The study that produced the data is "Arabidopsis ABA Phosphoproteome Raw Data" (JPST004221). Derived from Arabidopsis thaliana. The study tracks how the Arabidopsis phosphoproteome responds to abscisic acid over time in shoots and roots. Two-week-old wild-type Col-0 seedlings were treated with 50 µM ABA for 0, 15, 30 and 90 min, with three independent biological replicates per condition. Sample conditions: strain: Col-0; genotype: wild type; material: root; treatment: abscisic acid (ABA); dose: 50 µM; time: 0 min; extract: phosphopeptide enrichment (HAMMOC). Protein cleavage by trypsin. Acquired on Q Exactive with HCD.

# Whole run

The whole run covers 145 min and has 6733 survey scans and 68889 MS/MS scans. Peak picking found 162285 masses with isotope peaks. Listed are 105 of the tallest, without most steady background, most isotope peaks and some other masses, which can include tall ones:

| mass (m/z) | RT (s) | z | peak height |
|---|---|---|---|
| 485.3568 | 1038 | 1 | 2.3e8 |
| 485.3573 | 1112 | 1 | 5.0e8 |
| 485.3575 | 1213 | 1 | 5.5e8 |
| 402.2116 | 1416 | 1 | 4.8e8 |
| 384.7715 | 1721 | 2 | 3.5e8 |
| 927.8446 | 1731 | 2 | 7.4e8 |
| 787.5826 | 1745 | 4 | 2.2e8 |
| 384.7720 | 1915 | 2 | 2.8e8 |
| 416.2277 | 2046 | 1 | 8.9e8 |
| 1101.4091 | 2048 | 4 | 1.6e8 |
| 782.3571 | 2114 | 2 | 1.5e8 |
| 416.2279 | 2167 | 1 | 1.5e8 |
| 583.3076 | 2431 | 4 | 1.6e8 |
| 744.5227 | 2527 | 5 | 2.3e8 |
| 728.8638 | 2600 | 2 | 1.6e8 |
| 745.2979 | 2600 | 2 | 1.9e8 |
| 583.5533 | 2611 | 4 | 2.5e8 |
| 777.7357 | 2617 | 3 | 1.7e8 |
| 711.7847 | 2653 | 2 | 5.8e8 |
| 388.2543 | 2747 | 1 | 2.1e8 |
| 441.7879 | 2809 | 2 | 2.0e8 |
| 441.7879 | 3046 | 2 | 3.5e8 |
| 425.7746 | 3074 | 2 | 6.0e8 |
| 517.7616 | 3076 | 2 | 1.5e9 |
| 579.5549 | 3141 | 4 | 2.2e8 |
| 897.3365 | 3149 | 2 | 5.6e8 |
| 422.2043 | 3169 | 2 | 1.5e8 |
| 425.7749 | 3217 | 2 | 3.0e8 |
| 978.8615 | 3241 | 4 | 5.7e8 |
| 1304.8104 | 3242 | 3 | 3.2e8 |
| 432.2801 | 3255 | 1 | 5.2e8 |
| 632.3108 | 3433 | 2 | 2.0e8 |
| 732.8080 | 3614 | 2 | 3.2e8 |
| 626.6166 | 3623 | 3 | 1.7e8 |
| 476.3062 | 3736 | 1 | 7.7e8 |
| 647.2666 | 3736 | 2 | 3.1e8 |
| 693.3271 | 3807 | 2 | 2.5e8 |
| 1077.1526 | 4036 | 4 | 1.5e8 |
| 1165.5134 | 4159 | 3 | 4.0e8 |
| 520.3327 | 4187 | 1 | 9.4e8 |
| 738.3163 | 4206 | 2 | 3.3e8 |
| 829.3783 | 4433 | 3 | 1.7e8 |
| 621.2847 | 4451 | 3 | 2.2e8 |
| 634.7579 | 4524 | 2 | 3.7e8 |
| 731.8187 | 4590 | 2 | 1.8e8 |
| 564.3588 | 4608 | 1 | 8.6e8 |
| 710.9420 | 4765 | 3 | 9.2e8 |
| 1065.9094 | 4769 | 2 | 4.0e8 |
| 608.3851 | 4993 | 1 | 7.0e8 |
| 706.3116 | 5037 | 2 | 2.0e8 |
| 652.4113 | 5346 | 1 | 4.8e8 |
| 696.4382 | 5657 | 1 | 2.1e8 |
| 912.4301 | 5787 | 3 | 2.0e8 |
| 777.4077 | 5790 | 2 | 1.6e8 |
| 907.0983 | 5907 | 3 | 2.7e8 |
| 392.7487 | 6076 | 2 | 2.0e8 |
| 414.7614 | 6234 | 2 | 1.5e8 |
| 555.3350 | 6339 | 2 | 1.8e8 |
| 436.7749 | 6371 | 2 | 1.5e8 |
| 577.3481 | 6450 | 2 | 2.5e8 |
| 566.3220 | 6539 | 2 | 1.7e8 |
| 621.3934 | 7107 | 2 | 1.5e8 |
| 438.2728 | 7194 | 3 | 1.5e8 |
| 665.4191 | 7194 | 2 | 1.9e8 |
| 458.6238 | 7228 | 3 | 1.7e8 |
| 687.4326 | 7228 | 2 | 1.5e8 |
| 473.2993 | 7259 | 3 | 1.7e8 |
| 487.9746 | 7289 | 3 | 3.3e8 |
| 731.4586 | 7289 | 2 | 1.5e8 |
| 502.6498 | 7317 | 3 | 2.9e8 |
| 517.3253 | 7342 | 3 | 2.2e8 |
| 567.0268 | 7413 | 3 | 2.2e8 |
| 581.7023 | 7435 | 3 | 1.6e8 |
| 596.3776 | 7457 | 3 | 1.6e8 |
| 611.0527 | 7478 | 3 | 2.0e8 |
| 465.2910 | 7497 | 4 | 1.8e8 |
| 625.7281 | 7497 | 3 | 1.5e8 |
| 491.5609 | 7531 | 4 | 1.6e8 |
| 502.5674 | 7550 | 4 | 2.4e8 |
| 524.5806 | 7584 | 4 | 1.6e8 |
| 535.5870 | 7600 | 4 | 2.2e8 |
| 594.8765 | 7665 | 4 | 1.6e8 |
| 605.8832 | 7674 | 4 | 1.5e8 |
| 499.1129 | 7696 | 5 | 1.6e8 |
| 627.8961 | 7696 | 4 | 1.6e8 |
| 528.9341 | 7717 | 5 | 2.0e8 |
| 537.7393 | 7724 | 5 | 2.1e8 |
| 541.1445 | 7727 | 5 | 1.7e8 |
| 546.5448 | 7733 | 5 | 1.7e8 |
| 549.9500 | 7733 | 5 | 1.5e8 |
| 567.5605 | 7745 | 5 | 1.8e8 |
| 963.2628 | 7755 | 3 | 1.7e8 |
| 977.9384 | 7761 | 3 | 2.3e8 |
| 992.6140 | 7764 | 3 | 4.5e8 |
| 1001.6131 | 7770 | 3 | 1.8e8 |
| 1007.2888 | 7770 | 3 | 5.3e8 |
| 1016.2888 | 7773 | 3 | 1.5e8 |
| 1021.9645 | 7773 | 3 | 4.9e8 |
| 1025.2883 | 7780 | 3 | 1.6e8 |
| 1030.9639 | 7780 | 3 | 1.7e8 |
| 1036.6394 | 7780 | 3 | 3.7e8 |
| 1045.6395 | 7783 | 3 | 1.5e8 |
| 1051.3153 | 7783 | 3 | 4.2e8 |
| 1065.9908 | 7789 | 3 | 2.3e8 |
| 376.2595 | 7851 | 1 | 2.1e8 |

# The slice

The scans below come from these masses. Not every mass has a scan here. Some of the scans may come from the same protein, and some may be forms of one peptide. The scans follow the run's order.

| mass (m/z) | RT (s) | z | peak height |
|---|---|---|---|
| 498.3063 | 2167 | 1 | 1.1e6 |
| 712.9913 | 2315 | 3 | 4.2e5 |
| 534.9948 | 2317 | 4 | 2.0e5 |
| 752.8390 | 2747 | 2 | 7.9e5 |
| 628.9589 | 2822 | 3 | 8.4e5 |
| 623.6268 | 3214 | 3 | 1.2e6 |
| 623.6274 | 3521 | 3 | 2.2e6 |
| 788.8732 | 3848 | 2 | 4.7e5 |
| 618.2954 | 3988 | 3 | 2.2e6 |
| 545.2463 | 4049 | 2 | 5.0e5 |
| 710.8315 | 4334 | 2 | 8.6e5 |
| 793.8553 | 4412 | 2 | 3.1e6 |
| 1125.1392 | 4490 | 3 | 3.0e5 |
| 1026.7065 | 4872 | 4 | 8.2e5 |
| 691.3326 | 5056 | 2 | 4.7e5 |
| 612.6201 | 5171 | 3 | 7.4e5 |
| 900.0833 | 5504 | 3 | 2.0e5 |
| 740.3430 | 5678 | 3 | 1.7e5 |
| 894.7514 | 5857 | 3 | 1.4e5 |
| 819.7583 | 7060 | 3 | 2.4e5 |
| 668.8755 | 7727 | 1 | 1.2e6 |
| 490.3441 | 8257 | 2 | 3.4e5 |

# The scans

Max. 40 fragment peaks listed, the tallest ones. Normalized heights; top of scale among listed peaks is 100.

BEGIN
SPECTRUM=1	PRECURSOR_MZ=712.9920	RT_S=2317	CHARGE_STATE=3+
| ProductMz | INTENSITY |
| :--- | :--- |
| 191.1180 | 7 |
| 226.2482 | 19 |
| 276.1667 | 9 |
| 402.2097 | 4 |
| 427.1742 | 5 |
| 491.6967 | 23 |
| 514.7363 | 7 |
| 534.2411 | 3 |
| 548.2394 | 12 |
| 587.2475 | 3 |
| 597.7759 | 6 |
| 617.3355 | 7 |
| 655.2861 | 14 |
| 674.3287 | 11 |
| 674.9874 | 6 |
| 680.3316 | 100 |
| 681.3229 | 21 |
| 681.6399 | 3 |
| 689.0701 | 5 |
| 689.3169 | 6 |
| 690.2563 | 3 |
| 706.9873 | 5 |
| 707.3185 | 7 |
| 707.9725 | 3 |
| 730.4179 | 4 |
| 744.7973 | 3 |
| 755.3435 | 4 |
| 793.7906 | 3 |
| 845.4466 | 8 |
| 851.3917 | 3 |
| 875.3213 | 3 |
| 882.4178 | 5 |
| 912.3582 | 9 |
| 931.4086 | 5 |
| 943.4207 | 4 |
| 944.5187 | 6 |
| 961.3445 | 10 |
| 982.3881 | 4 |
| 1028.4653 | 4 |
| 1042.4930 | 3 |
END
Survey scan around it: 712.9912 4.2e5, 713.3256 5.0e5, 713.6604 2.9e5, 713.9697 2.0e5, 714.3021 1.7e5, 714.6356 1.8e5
ID: EEGRDEHEIVDLSKGS(ph)TR
Confidence in the match: 95%
Peak annotations: precursor-H3PO4+++ = 680.3316 | b8++ = 491.6967 | b11++ = 655.2861 | b9++ = 548.2394 | y2 = 276.1667 | y8-H3PO4 = 845.4466 | y6-H3PO4 = 617.3355 | precursor-NH3+++ = 707.3185 | y9-H3PO4 = 944.5187 | b10++ = 597.7759 | b16-H3PO4++ = 882.4178 | b7++ = 427.1742 | b16++ = 931.4086 | precursor-H2O+++ = 706.9873 | y7-H3PO4 = 730.4179 | y4-H3PO4 = 402.2097 | b13++ = 755.3435 | b8 = 982.3881 | y8 = 943.4207 | b5 = 587.2475 | y9 = 1042.4930

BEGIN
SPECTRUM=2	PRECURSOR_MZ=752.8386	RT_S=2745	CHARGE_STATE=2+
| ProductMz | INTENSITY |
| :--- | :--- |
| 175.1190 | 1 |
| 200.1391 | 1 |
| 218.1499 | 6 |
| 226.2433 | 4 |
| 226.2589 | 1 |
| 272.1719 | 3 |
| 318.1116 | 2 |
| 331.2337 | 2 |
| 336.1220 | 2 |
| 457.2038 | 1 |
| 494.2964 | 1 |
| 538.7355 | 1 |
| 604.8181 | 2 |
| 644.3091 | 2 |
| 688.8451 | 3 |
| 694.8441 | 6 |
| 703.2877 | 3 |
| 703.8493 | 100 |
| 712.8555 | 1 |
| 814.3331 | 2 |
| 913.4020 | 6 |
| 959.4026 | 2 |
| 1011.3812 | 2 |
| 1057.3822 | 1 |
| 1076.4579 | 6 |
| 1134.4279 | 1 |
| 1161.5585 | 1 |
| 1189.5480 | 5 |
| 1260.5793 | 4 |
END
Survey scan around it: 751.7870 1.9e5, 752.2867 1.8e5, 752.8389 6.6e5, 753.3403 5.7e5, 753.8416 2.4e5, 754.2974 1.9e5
ID: (ac)-S(ph)SSREENVYLAK
Confidence in the match: 50%
Other candidates: (ac)-SS(ph)SREENVYLAK (40%)
The site of the modification is ambiguous.
Peak annotations (first sequence): precursor-H3PO4++ = 703.8493 | y2 = 218.1499 | b8-H3PO4 = 913.4020 | b9-H3PO4 = 1076.4579 | b10-H3PO4 = 1189.5480 | b11-H3PO4 = 1260.5793 | y3 = 331.2337 | b7-H3PO4 = 814.3331 | b8 = 1011.3812 | y10++ = 604.8181 | y4 = 494.2964 | y2-H2O = 200.1391 | b8-H3PO4++ = 457.2038 | b9-H3PO4++ = 538.7355

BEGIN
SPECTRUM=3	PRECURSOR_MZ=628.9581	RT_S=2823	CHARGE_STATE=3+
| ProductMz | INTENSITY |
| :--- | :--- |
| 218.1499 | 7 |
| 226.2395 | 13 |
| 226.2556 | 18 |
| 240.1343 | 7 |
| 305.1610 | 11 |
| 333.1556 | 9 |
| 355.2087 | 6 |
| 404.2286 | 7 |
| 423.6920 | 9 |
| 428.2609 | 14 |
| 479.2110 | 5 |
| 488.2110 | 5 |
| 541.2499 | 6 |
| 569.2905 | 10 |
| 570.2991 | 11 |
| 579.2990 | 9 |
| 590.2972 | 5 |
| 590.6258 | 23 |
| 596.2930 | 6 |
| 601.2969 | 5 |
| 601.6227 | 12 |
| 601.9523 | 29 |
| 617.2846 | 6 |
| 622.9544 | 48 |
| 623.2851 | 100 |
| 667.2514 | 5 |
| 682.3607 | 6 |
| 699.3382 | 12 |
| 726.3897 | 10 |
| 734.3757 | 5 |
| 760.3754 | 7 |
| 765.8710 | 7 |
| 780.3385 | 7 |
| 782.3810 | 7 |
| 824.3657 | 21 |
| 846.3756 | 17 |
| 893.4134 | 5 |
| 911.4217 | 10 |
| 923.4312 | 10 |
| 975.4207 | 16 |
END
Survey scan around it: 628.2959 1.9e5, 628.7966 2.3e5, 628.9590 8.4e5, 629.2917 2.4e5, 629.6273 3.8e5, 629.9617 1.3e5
ID: QKS(ph)LM(ox)LLEM(ox)ESQHAK
Confidence in the match: 99%
Peak annotations: precursor-NH3+++ = 623.2851 | precursor-H2O+++ = 622.9544 | y7 = 846.3756 | y8 = 975.4207 | y6 = 699.3382 | y5 = 570.2991 | y8-CH4SO = 911.4217 | y7++ = 423.6920 | y2 = 218.1499 | y13-H3PO4++ = 765.8710 | b2-NH3 = 240.1343 | y7-CH4SO = 782.3810 | b6-NH3 = 780.3385 | precursor-H3PO4+++ = 596.2930 | y3 = 355.2087 | b7-NH3 = 893.4134 | y8-H2O++ = 479.2110 | b5-NH3 = 667.2514 | y8++ = 488.2110 | y10++ = 601.2969

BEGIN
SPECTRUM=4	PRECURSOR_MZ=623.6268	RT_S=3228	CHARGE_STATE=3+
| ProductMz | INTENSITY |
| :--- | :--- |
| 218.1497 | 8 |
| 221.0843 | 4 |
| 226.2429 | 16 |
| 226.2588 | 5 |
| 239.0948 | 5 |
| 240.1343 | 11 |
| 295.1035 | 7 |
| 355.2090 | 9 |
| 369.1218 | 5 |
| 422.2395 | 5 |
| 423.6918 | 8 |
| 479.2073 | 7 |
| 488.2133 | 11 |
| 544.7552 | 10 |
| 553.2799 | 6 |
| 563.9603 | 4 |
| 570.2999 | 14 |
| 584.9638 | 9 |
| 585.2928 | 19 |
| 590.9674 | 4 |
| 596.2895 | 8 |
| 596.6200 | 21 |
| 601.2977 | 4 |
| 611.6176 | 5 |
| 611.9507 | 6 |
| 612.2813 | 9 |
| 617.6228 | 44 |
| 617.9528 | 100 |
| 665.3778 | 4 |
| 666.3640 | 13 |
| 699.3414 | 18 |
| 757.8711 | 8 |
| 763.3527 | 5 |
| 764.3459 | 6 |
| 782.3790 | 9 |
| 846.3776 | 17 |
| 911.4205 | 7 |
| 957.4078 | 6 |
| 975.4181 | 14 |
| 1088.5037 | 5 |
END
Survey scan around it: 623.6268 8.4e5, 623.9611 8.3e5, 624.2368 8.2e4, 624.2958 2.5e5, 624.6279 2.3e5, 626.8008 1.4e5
Relative to scan 3, the neutral mass is about 15.99 Da lighter. The peaks in common include that scan's y3, y5, y6, y7, y7++, y8, y8++ and y10++.
ID: QKS(ph)LMLLEM(ox)ESQHAK
Confidence in the match: 99%
Peak annotations: precursor-NH3+++ = 617.9528 | precursor-H2O+++ = 617.6228 | y6 = 699.3414 | y7 = 846.3776 | y8 = 975.4181 | y5 = 570.2999 | y8++ = 488.2133 | b2-NH3 = 240.1343 | y9++ = 544.7552 | y3 = 355.2090 | y7-CH4SO = 782.3790 | y13-H3PO4++ = 757.8711 | y2 = 218.1497 | y7++ = 423.6918 | y8-H2O++ = 479.2073 | y8-CH4SO = 911.4205 | b6-NH3 = 764.3459 | y8-H2O = 957.4078 | b6-H2O = 763.3527 | y9 = 1088.5037 | y10++ = 601.2977 | precursor-H3PO4+++ = 590.9674

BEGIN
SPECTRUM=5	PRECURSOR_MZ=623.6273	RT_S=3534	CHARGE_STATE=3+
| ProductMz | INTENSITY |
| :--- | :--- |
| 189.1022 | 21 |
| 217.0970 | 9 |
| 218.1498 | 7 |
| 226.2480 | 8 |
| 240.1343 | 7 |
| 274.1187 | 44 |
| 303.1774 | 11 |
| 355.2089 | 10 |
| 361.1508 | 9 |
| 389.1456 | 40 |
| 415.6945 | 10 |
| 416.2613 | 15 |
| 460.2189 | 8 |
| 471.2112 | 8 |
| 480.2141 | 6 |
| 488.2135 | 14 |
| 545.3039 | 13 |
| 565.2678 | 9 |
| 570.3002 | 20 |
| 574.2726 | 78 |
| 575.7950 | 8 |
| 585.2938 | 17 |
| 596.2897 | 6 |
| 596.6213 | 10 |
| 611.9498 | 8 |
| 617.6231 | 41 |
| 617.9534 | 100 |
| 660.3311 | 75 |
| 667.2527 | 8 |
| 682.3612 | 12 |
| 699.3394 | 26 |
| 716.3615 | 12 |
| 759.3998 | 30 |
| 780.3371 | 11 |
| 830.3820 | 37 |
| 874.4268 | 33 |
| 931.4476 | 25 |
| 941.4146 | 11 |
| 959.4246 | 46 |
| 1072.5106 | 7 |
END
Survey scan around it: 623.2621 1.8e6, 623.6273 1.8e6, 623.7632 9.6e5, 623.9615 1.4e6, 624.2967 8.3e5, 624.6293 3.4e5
Same precursor as scan 4, but 5 min later. A modification may sit on another residue here, which would move the fragments between the two sites. Recurring here: that scan's y2, y3, y5 and y6.
ID: QKS(ph)LM(ox)LLEMESQHAK
Confidence in the match: 99%
Peak annotations: precursor-NH3+++ = 617.9534 | y8 = 959.4246 | precursor-H2O+++ = 617.6231 | y7 = 830.3820 | y6 = 699.3394 | y5 = 570.3002 | b6-NH3 = 780.3371 | y8-H2O = 941.4146 | y7++ = 415.6945 | y3 = 355.2089 | b5-NH3 = 667.2527 | y8-H2O++ = 471.2112 | y9 = 1072.5106 | y2 = 218.1498 | b2-NH3 = 240.1343 | y8++ = 480.2141

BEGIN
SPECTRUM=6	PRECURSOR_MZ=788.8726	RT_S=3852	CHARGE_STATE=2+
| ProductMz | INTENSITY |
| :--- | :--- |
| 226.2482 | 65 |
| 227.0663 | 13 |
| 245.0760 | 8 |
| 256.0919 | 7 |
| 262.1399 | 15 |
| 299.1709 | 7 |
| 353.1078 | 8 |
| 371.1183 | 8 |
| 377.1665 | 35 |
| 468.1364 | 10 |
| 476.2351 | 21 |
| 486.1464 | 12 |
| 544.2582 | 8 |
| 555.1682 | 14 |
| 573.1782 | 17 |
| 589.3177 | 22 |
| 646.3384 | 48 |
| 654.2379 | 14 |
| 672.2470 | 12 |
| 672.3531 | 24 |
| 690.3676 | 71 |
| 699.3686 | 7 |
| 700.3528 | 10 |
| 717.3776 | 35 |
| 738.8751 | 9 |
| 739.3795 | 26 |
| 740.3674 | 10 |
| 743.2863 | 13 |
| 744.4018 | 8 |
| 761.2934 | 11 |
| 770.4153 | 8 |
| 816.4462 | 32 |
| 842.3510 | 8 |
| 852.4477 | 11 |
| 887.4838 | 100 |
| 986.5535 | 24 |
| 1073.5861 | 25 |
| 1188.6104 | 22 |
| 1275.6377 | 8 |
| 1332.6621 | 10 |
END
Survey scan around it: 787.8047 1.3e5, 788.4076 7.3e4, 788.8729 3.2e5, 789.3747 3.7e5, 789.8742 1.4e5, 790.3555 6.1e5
ID: EDGSDSVAVQLVDDK
Confidence in the match: 99%
Peak annotations: y8 = 887.4838 | y6 = 717.3776 | y3 = 377.1665 | y7 = 816.4462 | y10 = 1073.5861 | y9 = 986.5535 | y5 = 589.3177 | y11 = 1188.6104 | y4 = 476.2351 | b6-H2O = 573.1782 | y2 = 262.1399 | b8-H2O = 743.2863 | b2-H2O = 227.0663 | b7-H2O = 672.2470 | b5-H2O = 486.1464 | b8 = 761.2934 | y13 = 1332.6621 | y6-NH3 = 700.3528 | b2 = 245.0760 | b4-H2O = 371.1183 | b9-H2O = 842.3510 | y12 = 1275.6377 | y6-H2O = 699.3686 | int. AVQ = 299.1709

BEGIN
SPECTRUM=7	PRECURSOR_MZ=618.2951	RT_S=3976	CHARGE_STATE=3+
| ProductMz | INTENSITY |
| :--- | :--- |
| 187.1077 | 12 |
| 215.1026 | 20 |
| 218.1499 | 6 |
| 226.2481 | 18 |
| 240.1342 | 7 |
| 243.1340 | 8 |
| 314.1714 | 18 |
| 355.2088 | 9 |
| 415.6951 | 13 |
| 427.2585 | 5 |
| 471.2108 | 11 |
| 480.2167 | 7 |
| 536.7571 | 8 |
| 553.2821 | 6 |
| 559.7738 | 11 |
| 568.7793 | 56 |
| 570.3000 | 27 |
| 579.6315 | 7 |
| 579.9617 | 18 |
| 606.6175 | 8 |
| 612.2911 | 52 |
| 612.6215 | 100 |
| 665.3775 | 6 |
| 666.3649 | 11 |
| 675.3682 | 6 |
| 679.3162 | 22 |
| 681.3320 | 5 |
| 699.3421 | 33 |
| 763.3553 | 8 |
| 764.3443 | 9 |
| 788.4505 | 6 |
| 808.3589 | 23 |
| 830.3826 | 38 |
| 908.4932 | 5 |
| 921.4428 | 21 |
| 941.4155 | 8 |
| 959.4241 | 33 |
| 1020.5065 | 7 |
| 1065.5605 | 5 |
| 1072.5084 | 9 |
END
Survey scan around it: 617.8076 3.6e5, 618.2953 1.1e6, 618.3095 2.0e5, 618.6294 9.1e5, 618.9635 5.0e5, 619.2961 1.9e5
Against scan 4, the neutral mass is about 16.00 Da lighter. The peaks in common include scan 4's y2, y3, y5 and y6. Moved by the same mass, divided by the ion's charge: scan 4's y7 to 830.3826, y7++ to 415.6951, y8 to 959.4241, y8++ to 480.2167, y9 to 1072.5084.
ID: QKS(ph)LMLLEMESQHAK
Confidence in the match: 99%
Peak annotations: precursor-NH3+++ = 612.6215 | precursor-H2O+++ = 612.2911 | y7 = 830.3826 | y8 = 959.4241 | y6 = 699.3421 | y5 = 570.3000 | y7++ = 415.6951 | y8-H2O++ = 471.2108 | b6-NH3 = 764.3443 | y3 = 355.2088 | y9 = 1072.5084 | y8-H2O = 941.4155 | b6-H2O = 763.3553 | int. LE = 243.1340 | y9++ = 536.7571 | b2-NH3 = 240.1342 | y8++ = 480.2167 | y2 = 218.1499 | y6-H2O = 681.3320
Another precursor seems to contribute: DVVLEGGDAFGR [z=2] - b2 = 215.1026 | b3 = 314.1714 | b4 = 427.2585 | y7 = 679.3162 | y8 = 808.3589 | y9 = 921.4428 | y10 = 1020.5065

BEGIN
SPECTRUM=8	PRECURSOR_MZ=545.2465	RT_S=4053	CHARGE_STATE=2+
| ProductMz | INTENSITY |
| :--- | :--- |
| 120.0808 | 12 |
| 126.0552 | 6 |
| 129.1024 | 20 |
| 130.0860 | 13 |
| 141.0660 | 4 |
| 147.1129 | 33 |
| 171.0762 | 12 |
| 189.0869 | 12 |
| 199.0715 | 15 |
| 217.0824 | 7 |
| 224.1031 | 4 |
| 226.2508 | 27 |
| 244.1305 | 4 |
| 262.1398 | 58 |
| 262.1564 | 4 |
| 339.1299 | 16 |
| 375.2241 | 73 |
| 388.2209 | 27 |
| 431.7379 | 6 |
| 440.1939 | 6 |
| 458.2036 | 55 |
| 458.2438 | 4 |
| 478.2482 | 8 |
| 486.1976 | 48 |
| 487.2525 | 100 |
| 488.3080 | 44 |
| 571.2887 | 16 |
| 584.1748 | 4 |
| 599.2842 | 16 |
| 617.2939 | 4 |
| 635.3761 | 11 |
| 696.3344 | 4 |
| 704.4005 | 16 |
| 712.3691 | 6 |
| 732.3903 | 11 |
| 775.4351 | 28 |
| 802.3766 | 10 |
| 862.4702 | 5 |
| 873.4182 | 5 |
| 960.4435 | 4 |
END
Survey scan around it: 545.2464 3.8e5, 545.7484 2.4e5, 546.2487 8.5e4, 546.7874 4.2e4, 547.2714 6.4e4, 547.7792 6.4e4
ID: ESAS(ph)FILDK
Confidence in the match: 99%
Peak annotations: y3 = 375.2241 | y2 = 262.1398 | y4 = 488.3080 | y1 = 147.1129 | y7-H3PO4 = 775.4351 | y7-H3PO4++ = 388.2209 | y1-H2O = 129.1024 | y6-H3PO4 = 704.4005 | b2-H2O = 199.0715 | y1-NH3 = 130.0860 | a2 = 189.0869 | imm F = 120.0808 | y5 = 635.3761 | y6 = 802.3766 | b2 = 217.0824 | y8-H3PO4++ = 431.7379 | y8-H3PO4 = 862.4702 | y7 = 873.4182 | b5-H2O = 584.1748 | b6-H3PO4 = 617.2939 | y8 = 960.4435 | y2-H2O = 244.1305

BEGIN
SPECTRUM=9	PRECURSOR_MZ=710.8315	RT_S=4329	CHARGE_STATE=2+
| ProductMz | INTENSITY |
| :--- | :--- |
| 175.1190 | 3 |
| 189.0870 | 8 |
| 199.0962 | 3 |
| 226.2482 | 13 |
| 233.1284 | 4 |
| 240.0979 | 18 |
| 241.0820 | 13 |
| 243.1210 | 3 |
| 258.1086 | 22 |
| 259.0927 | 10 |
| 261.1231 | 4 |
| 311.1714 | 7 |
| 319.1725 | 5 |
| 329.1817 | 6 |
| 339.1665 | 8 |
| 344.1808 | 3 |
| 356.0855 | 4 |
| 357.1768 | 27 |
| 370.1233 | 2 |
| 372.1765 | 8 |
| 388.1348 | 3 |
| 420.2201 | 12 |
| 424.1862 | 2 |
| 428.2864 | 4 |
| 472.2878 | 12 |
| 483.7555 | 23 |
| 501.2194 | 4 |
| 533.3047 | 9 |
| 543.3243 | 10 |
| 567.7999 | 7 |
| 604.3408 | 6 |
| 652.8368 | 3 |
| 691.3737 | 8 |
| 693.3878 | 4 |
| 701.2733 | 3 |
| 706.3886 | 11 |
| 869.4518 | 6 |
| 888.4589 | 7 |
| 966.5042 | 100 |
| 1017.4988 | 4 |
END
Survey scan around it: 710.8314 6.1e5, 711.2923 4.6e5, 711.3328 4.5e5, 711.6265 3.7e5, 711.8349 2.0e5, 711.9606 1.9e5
ID: STS(ph)VPYYAPSIR
Confidence in the match: 98%
Peak annotations: y8 = 966.5042 | b4-H3PO4 = 357.1768 | y8++ = 483.7555 | b3-H3PO4 = 258.1086 | y4 = 472.2878 | y6 = 706.3886 | y5 = 543.3243 | b2 = 189.0870 | y10-H3PO4++ = 567.7999 | y7 = 869.4518 | b3 = 356.0855 | int. PY-CO = 233.1284 | int. PY = 261.1231 | y1 = 175.1190 | int. PYY = 424.1862

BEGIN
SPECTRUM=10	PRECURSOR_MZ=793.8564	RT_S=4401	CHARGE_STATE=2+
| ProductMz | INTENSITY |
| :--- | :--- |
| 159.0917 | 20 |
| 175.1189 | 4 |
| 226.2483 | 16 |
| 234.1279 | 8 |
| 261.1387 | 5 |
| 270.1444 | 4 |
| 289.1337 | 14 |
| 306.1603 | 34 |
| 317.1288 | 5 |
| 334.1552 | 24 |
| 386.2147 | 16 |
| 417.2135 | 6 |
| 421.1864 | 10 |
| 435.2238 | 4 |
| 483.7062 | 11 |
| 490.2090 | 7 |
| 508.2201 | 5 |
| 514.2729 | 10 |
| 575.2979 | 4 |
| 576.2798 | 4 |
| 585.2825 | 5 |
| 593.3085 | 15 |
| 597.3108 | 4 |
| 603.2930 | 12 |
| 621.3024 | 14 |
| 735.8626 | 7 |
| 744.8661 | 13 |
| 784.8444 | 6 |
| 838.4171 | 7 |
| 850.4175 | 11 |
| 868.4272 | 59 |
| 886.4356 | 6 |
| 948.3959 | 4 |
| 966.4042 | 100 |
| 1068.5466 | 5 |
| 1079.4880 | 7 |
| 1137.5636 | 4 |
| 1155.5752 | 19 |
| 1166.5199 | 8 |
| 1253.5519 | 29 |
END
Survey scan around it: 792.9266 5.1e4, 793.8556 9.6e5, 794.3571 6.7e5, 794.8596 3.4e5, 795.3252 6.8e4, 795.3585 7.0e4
ID: WFSSLPSS(ph)TQPNR
Confidence in the match: 40%
Other candidates: WFSSLPSST(ph)QPNR (35%); WFSSLPS(ph)STQPNR (20%)
The site of the modification is ambiguous.
Peak annotations (first sequence): y8 = 966.4042 | y8-H3PO4 = 868.4272 | a2 = 306.1603 | y11 = 1253.5519 | b2 = 334.1552 | imm W = 159.0917 | y11-H3PO4 = 1155.5752 | y3 = 386.2147 | a5 = 593.3085 | b5 = 621.3024 | precursor-H3PO4++ = 744.8661 | b5-H2O = 603.2930 | y8++ = 483.7062 | b3 = 421.1864 | y4 = 514.2729 | y10 = 1166.5199 | b4-H2O = 490.2090 | y9 = 1079.4880 | precursor-H2O++ = 784.8444 | b4 = 508.2201 | y10-H3PO4 = 1068.5466 | y1 = 175.1189 | y8-H2O = 948.3959 | y5-H2O = 597.3108 | int. FSSL = 435.2238

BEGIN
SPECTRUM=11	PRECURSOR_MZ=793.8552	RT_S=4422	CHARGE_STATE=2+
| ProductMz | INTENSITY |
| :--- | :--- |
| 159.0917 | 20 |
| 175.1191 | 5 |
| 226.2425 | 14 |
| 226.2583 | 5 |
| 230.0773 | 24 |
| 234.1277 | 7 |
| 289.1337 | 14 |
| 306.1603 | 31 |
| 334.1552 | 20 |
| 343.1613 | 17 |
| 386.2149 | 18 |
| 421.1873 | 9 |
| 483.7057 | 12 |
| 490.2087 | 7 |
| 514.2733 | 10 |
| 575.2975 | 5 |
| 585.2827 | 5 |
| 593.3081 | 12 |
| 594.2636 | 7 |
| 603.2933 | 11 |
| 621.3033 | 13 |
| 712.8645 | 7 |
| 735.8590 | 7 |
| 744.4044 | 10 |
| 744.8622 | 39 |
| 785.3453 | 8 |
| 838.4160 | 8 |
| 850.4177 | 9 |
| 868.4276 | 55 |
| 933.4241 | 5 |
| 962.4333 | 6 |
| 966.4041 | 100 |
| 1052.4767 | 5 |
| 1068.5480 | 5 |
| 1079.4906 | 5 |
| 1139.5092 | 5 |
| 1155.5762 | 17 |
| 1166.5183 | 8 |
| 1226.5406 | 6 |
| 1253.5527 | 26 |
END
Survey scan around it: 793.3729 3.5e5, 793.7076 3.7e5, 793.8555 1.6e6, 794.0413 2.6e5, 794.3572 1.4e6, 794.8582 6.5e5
ID: WFSSLPSS(ph)TQPNR
Confidence in the match: 45%
Other candidates: WFSSLPS(ph)STQPNR (35%); WFSSLPSST(ph)QPNR (20%)
The site of the modification is ambiguous.
Peak annotations (first sequence): y8 = 966.4041 | y8-H3PO4 = 868.4276 | precursor-H3PO4++ = 744.8622 | a2 = 306.1603 | y11 = 1253.5527 | imm W = 159.0917 | b2 = 334.1552 | y3 = 386.2149 | y11-H3PO4 = 1155.5762 | b5 = 621.3033 | a5 = 593.3081 | y8++ = 483.7057 | b5-H2O = 603.2933 | y4 = 514.2733 | b3 = 421.1873 | y10 = 1166.5183 | precursor-NH3++ = 785.3453 | b4-H2O = 490.2087 | y9 = 1079.4906 | y10-H3PO4 = 1068.5480 | y1 = 175.1191

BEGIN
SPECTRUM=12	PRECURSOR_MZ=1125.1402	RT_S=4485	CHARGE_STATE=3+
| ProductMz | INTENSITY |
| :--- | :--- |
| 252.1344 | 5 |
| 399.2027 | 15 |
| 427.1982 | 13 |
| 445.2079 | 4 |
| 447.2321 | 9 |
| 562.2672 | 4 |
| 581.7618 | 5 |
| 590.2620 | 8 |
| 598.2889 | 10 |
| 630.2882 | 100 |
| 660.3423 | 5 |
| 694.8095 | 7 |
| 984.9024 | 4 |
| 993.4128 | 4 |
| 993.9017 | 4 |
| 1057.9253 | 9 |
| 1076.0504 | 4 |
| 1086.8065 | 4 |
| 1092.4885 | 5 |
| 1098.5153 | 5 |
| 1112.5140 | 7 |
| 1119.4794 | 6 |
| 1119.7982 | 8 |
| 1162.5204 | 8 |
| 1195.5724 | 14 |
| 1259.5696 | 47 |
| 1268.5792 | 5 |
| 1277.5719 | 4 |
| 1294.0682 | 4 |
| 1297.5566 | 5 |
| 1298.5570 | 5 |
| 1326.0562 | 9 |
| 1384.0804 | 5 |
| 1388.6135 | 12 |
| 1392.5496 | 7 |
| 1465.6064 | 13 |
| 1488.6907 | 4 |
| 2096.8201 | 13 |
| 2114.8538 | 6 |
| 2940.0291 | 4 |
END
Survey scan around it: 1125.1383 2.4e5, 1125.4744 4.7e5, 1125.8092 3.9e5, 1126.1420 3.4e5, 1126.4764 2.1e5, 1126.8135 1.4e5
ID: EPAFYDGPPRSS(ph)PEM(ox)EVEPPEM(ox)ENVSANR
Confidence in the match: 75%
Other candidates: EPAFYDGPPRS(ph)SPEM(ox)EVEPPEM(ox)ENVSANR (15%)
The site of the modification is ambiguous.
Peak annotations (first sequence): y11++ = 630.2882 | y11 = 1259.5696 | y11-CH4SO = 1195.5724 | b4-H2O = 427.1982 | b18-H2O = 2096.8201 | y12 = 1388.6135 | y11-CH4SO++ = 598.2889 | y4 = 447.2321 | b18++ = 1057.9253 | y23++ = 1326.0562 | y10 = 1162.5204 | b5-H2O = 590.2620 | b10-H2O = 1112.5140 | y12++ = 694.8095 | b18 = 2114.8538 | y10-CH4SO = 1098.5153 | precursor-H3PO4+++ = 1092.4885 | y10++ = 581.7618 | y6 = 660.3423 | int. GPP = 252.1344 | y22++ = 1297.5566 | b17++ = 993.4128 | y23-CH4SO++ = 1294.0682 | b4 = 445.2079

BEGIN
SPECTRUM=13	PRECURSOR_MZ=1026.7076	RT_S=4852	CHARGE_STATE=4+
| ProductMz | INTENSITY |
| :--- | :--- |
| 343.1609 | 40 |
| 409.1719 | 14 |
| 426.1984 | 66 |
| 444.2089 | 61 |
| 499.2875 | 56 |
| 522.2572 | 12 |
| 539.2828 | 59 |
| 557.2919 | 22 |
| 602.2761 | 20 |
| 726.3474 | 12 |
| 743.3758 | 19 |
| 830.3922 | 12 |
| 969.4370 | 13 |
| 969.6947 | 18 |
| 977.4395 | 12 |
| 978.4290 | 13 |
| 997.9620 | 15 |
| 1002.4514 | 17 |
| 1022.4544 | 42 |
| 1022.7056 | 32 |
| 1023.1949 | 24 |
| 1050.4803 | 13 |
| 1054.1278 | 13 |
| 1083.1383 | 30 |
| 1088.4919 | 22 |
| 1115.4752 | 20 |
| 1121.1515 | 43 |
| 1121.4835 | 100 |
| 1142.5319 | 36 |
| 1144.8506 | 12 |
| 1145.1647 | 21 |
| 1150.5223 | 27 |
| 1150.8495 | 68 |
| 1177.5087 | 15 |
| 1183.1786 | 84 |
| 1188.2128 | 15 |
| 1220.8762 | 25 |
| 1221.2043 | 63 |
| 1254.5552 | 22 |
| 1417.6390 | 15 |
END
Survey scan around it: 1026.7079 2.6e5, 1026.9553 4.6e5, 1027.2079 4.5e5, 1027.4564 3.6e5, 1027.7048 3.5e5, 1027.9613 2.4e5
ID: DNLTLWNSDINDEAGGDEIKEAS(ph)KHEPEEGKPAETGQ
Confidence in the match: 65%
Other candidates: DNLTLWNS(ph)DINDEAGGDEIKEASKHEPEEGKPAETGQ (25%)
The site of the modification is ambiguous.
Peak annotations (first sequence): y31+++ iso1 = 1121.4835 | y32+++ = 1183.1786 | b4-H2O = 426.1984 | y33+++ iso1 = 1221.2043 | b4 = 444.2089 | b5-H2O = 539.2828 | y31+++ = 1121.1515 | precursor-NH3++++ = 1022.4544 | b3 = 343.1609 | y11 = 1142.5319 | precursor-NH3++++ iso1 = 1022.7056 | y30+++ = 1083.1383 | y33+++ = 1220.8762 | b5 = 557.2919 | y34+++ = 1254.5552 | y6 = 602.2761 | b6 = 743.3758 | y35++++ iso1 = 969.6947 | y27-H3PO4++ = 1417.6390 | y29+++ = 1054.1278 | y35++++ = 969.4370 | b6-NH3 = 726.3474

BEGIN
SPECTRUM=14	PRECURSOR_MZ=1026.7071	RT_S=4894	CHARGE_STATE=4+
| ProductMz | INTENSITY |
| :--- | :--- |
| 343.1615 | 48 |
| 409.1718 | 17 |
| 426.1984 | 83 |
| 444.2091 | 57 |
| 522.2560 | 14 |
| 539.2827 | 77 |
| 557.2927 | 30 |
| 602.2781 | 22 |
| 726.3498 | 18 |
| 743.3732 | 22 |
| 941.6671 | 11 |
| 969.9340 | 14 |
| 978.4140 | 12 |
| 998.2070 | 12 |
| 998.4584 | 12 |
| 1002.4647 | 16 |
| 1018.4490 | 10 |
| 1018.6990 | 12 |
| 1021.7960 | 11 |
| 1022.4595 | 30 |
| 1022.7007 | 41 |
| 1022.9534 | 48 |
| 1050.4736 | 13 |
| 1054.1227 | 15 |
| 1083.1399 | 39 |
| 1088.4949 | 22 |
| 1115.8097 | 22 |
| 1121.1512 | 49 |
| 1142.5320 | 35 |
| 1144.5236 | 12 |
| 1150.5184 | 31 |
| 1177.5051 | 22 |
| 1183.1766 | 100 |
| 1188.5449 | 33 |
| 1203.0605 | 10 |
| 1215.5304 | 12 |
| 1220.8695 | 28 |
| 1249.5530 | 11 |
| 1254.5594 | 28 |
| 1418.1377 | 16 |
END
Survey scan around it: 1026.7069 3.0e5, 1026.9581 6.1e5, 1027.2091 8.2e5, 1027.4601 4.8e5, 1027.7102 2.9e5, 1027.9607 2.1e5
ID: DNLTLWNSDINDEAGGDEIKEAS(ph)KHEPEEGKPAETGQ
Confidence in the match: 70%
Other candidates: DNLTLWNS(ph)DINDEAGGDEIKEASKHEPEEGKPAETGQ (20%)
The site of the modification is ambiguous.
Peak annotations (first sequence): y32+++ = 1183.1766 | b4-H2O = 426.1984 | b5-H2O = 539.2827 | b4 = 444.2091 | y31+++ = 1121.1512 | b3 = 343.1615 | y30+++ = 1083.1399 | y11 = 1142.5320 | b5 = 557.2927 | y34+++ = 1254.5594 | y33+++ = 1220.8695 | y6 = 602.2781 | b6 = 743.3732 | b6-NH3 = 726.3498 | y29+++ = 1054.1227 | y23-H3PO4++ = 1203.0605

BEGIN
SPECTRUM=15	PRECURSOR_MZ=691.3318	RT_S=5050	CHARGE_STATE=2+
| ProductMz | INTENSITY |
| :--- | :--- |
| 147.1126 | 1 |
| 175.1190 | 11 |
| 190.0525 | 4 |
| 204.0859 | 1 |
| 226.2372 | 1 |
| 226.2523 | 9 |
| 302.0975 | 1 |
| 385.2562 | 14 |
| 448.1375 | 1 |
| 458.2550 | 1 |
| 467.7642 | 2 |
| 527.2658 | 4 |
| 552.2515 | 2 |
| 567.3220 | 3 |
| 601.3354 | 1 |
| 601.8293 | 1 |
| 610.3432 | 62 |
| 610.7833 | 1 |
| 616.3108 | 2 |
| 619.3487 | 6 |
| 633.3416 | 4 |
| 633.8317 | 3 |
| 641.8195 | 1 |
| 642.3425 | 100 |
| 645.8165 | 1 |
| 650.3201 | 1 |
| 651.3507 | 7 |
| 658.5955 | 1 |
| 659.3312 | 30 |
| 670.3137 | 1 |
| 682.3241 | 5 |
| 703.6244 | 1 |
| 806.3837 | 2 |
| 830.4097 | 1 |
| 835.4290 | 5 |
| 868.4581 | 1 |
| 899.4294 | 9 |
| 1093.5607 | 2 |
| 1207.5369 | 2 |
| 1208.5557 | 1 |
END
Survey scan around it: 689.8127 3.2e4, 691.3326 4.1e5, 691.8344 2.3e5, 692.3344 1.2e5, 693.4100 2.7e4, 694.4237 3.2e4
ID: (ac)-M(ox)EEIRLS(ph)PLR
Confidence in the match: 99%
Peak annotations: precursor-H3PO4++ = 642.3425 | precursor-CH4SO++ = 659.3312 | y3 = 385.2562 | y1 = 175.1190 | b7-H3PO4 = 899.4294 | precursor-H2O++ = 682.3241 | b1 = 190.0525 | b9 = 1207.5369 | y4 = 552.2515 | y7++ = 467.7642 | b3 = 448.1375 | b6 = 830.4097

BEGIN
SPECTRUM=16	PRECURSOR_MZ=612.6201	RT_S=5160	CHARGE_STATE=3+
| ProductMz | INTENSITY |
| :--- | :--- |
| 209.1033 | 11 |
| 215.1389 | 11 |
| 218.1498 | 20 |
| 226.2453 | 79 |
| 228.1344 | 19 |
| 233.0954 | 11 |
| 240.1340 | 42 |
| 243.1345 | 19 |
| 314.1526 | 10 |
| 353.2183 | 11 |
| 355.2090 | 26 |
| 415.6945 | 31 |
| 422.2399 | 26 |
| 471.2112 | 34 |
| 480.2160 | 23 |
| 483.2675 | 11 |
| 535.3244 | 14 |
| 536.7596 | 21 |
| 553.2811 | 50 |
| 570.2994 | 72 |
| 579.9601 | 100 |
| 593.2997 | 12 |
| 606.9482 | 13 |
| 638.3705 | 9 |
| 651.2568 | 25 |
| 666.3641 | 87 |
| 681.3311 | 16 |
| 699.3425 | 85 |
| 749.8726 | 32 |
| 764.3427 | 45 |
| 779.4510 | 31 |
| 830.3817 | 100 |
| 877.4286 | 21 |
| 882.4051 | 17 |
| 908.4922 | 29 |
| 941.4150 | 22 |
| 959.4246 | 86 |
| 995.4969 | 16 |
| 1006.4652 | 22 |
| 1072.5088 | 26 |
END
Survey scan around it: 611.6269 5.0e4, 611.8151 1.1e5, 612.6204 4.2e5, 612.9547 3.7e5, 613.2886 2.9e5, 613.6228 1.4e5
Relative to scan 7, the neutral mass is about 17.03 Da lighter. The peaks in common include that scan's y5, y6, y7, y7++, y8, y8++, y9 and y9++.
ID: (pyro)-QKS(ph)LMLLEMESQHAK
Confidence in the match: 99%
Peak annotations: precursor-H3PO4+++ = 579.9601 | y7 = 830.3817 | b6-H3PO4 = 666.3641 | y8 = 959.4246 | y6 = 699.3425 | y5 = 570.2994 | b5-H3PO4 = 553.2811 | b6 = 764.3427 | b2 = 240.1340 | y8-H2O++ = 471.2112 | y13-H3PO4++ = 749.8726 | y7++ = 415.6945 | b7-H3PO4 = 779.4510 | b8-H3PO4 = 908.4922 | b4-H3PO4 = 422.2399 | y3 = 355.2090 | y9 = 1072.5088 | b5 = 651.2568 | y8++ = 480.2160 | y8-H2O = 941.4150 | b8 = 1006.4652 | b7 = 877.4286 | y9++ = 536.7596 | y2 = 218.1498 | int. LE = 243.1345 | y6-H2O = 681.3311 | precursor-NH3+++ = 606.9482 | y10++ = 593.2997 | y4 = 483.2675 | int. HA = 209.1033 | int. LE-CO = 215.1389

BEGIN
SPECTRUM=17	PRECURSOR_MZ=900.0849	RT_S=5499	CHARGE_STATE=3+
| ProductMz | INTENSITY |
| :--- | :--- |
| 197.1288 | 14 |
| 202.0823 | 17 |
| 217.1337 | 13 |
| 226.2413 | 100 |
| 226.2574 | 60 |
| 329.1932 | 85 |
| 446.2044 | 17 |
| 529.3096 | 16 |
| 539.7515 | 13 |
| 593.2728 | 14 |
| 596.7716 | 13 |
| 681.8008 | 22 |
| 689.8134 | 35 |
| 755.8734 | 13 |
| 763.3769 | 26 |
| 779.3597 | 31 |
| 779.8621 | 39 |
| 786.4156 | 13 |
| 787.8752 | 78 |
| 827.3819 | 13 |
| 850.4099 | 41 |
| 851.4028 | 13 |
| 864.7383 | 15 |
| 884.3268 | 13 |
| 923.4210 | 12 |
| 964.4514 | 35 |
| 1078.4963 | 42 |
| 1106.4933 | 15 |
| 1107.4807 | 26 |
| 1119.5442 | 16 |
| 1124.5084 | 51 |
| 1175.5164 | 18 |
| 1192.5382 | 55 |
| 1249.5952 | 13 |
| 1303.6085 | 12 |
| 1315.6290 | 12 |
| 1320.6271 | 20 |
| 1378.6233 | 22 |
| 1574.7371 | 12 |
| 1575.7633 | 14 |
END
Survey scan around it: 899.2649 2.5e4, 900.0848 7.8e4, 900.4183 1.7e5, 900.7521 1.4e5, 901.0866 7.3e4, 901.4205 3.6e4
ID: NSPFFTTNSGAPVWNNNSSM(ox)TVGPR
Confidence in the match: 99%
Peak annotations: y3 = 329.1932 | y14++ = 787.8752 | y11 = 1192.5382 | b11 = 1124.5084 | y10 = 1078.4963 | y8 = 850.4099 | y14-NH3++ iso1 = 779.8621 | y9 = 964.4514 | y12++ = 689.8134 | y14-NH3++ = 779.3597 | b11-NH3 = 1107.4807 | y7 = 763.3769 | y12 = 1378.6233 | b13 = 1320.6271 | y11-NH3 = 1175.5164 | b2 = 202.0823 | b4 = 446.2044 | y5 = 529.3096 | b11-H2O = 1106.4933 | int. PV = 197.1288 | b5 = 593.2728 | y14-CH4SO++ = 755.8734 | y10++ = 539.7515 | y11++ = 596.7716 | y8-CH4SO = 786.4156 | b13-NH3 = 1303.6085 | y14 = 1574.7371

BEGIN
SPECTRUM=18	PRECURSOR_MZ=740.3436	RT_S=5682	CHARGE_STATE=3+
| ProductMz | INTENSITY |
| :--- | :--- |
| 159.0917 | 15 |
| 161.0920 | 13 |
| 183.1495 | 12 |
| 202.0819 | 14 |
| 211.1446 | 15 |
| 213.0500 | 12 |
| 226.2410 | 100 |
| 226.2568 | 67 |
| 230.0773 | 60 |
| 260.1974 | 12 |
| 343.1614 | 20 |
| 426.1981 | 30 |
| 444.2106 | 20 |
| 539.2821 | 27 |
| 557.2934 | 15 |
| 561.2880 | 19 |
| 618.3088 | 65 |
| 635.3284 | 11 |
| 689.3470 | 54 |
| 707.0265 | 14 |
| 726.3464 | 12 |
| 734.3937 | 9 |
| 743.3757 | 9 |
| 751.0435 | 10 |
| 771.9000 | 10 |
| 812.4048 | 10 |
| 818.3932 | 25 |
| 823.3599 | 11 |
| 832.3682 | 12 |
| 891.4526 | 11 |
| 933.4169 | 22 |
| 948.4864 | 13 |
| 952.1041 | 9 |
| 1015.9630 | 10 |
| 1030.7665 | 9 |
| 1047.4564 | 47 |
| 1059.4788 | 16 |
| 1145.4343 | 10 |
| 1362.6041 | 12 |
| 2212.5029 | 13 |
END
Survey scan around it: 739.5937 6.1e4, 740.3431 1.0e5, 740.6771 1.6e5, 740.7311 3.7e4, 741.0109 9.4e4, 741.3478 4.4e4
ID: DNLTLWNSDINDEAGGDEIK
Confidence in the match: 99%
Peak annotations: y6 = 618.3088 | b2 = 230.0773 | y7 = 689.3470 | y10 = 1047.4564 | b4-H2O = 426.1981 | b5-H2O = 539.2821 | y8 = 818.3932 | y9 = 933.4169 | b3 = 343.1614 | b4 = 444.2106 | y5 = 561.2880 | b9 = 1059.4788 | b5 = 557.2934 | imm W = 159.0917 | a2 = 202.0819 | y2 = 260.1974 | y13 = 1362.6041 | b6-NH3 = 726.3464 | b2-NH3 = 213.0500 | y15-NH3++ = 823.3599 | b6 = 743.3757

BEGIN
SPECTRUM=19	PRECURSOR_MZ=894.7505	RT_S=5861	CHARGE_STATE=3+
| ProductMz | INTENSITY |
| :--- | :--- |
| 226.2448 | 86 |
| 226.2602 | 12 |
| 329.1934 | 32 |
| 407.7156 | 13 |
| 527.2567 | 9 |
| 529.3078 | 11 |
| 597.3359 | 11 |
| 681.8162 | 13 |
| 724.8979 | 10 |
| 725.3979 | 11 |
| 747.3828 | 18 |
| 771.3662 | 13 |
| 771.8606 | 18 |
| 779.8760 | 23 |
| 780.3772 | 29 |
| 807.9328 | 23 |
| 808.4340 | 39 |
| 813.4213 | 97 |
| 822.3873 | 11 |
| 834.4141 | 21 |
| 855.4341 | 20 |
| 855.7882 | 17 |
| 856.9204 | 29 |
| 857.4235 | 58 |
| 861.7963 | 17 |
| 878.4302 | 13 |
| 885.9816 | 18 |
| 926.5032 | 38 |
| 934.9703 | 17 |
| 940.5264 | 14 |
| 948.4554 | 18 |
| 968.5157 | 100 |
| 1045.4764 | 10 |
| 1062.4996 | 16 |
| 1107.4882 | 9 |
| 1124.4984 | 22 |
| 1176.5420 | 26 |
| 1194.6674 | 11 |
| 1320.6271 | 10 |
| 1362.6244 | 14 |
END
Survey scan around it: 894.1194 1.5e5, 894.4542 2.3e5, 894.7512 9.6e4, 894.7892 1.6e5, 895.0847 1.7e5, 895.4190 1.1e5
Relative to scan 17, this peptide measures about 16.00 Da lighter. Shared peaks include scan 17's b11, b13, y3 and y5. Moved by the same mass: that scan's y7 to 747.3828, y8 to 834.4141, y9 to 948.4554, y10 to 1062.4996, y11 to 1176.5420.
ID: NSPFFTTNSGAPVWNNNSSMTVGPR
Confidence in the match: 90%
Peak annotations: y3 = 329.1934 | y14++ iso1 = 780.3772 | y11 = 1176.5420 | y14++ = 779.8760 | b11 = 1124.4984 | y8 = 834.4141 | y7 = 747.3828 | y9 = 948.4554 | y10 = 1062.4996 | y12 = 1362.6244 | y14-NH3++ = 771.3662 | y12++ = 681.8162 | y5 = 529.3078 | b13 = 1320.6271

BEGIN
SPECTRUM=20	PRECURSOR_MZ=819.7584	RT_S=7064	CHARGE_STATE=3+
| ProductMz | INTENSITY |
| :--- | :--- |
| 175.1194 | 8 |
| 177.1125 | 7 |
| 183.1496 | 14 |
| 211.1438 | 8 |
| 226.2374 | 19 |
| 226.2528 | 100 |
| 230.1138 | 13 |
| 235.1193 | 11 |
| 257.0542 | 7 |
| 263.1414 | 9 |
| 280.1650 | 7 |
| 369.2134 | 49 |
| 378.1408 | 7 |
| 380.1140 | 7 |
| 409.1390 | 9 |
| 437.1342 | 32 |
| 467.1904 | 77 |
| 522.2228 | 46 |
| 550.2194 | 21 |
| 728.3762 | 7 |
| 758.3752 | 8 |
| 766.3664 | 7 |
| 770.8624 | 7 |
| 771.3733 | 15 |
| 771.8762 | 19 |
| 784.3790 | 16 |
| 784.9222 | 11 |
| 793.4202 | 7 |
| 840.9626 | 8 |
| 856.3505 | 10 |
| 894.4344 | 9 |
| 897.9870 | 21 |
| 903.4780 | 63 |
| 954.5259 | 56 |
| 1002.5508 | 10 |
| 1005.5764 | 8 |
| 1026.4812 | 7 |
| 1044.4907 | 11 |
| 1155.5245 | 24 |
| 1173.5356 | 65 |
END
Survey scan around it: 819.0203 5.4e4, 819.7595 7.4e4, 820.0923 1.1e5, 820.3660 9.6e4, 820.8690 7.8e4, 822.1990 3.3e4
ID: IC(triox)DGILNLLDSHLVPTASLAESK
Confidence in the match: 40%
Peak annotations: y9 = 903.4780 | y18++ = 954.5259 | int. VPTA = 369.2134 | a5 = 522.2228 | b4 = 437.1342 | y17++ = 897.9870 | b5 = 550.2194 | y10 = 1002.5508 | a4 = 409.1390 | y16++ = 840.9626 | b3 = 380.1140

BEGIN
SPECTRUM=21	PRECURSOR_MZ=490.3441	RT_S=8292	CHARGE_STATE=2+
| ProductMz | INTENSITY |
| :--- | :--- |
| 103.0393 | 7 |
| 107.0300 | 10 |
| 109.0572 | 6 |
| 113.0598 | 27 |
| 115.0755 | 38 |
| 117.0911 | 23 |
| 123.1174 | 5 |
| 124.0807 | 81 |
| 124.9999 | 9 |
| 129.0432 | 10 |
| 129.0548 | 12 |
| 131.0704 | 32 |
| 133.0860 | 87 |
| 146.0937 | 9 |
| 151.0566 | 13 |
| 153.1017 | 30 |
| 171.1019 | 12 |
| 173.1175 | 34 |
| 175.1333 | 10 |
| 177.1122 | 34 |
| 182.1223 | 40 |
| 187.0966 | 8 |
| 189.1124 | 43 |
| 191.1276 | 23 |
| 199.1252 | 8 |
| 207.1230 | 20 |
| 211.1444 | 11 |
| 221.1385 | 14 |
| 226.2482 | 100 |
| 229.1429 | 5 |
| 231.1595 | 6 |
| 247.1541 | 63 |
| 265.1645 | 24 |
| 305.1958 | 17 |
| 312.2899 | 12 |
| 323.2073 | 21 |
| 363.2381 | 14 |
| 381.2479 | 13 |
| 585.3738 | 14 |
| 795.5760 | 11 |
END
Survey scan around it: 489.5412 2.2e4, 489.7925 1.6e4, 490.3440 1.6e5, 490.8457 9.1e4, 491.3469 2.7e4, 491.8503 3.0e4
ID: unidentified

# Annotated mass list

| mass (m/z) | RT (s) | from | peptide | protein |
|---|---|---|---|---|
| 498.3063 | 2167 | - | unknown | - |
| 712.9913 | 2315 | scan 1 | EEGRDEHEIVDLSKGS(ph)TR | NPC3 |
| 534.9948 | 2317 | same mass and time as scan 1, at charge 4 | EEGRDEHEIVDLSKGS(ph)TR | NPC3 |
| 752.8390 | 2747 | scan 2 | (ac)-S(ph)SSREENVYLAK (site uncertain) | GRF7 |
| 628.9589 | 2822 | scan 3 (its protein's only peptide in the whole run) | QKS(ph)LM(ox)LLEM(ox)ESQHAK | LLR1 (rests on one peptide) |
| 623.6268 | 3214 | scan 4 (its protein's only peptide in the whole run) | QKS(ph)LMLLEM(ox)ESQHAK | LLR1 (rests on one peptide) |
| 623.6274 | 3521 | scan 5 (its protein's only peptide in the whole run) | QKS(ph)LM(ox)LLEMESQHAK | LLR1 (rests on one peptide) |
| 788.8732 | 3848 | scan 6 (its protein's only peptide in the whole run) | EDGSDSVAVQLVDDK | MVD1 (rests on one peptide) |
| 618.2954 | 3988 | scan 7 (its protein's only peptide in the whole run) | QKS(ph)LMLLEMESQHAK | LLR1 (rests on one peptide) |
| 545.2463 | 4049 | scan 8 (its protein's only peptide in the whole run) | ESAS(ph)FILDK | Translation initiation factor eIF2B subunit alpha (A0A1P8AT59) (rests on one peptide) |
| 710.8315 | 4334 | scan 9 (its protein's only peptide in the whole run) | STS(ph)VPYYAPSIR | Uncharacterized protein (A0A654ETW7) (rests on one peptide) |
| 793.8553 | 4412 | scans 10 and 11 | WFSSLPSS(ph)TQPNR (site uncertain) | NPC3 |
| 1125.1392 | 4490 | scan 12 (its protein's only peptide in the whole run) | EPAFYDGPPRSS(ph)PEM(ox)EVEPPEM(ox)ENVSANR (site uncertain) | CES101 (rests on one peptide) |
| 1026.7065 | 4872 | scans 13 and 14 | DNLTLWNSDINDEAGGDEIKEAS(ph)KHEPEEGKPAETGQ (site uncertain) | GRF7 |
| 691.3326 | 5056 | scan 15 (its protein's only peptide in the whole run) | (ac)-M(ox)EEIRLS(ph)PLR | Glycosyl transferase family 1 domain-containing protein (A0A178W8N8) (rests on one peptide) |
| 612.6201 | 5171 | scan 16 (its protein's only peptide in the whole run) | (pyro)-QKS(ph)LMLLEMESQHAK | LLR1 (rests on one peptide) |
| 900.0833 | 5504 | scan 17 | NSPFFTTNSGAPVWNNNSSM(ox)TVGPR | CAT2 |
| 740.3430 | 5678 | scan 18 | DNLTLWNSDINDEAGGDEIK | GRF7 |
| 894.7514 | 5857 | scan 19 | NSPFFTTNSGAPVWNNNSSMTVGPR | CAT2 |
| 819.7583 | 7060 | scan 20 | IC(triox)DGILNLLDSHLVPTASLAESK (only a guess) | GRF7, if the peptide is right |
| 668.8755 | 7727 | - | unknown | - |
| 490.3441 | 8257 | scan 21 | unknown | - |

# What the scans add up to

- Scans 1, 10 and 11: 2 peptides of Non-specific phospholipase C3 (NPC3, Q9SRQ6). These scans cover residues 150-162 and 487-504 of its 523 residues.
- Scans 2, 13, 14 and 18: 3 peptides of 14-3-3-like protein GF14 nu (GRF7, Q96300). These scans cover residues 2-13 and 229-265 of its 265 residues. Scan 20 may belong here too.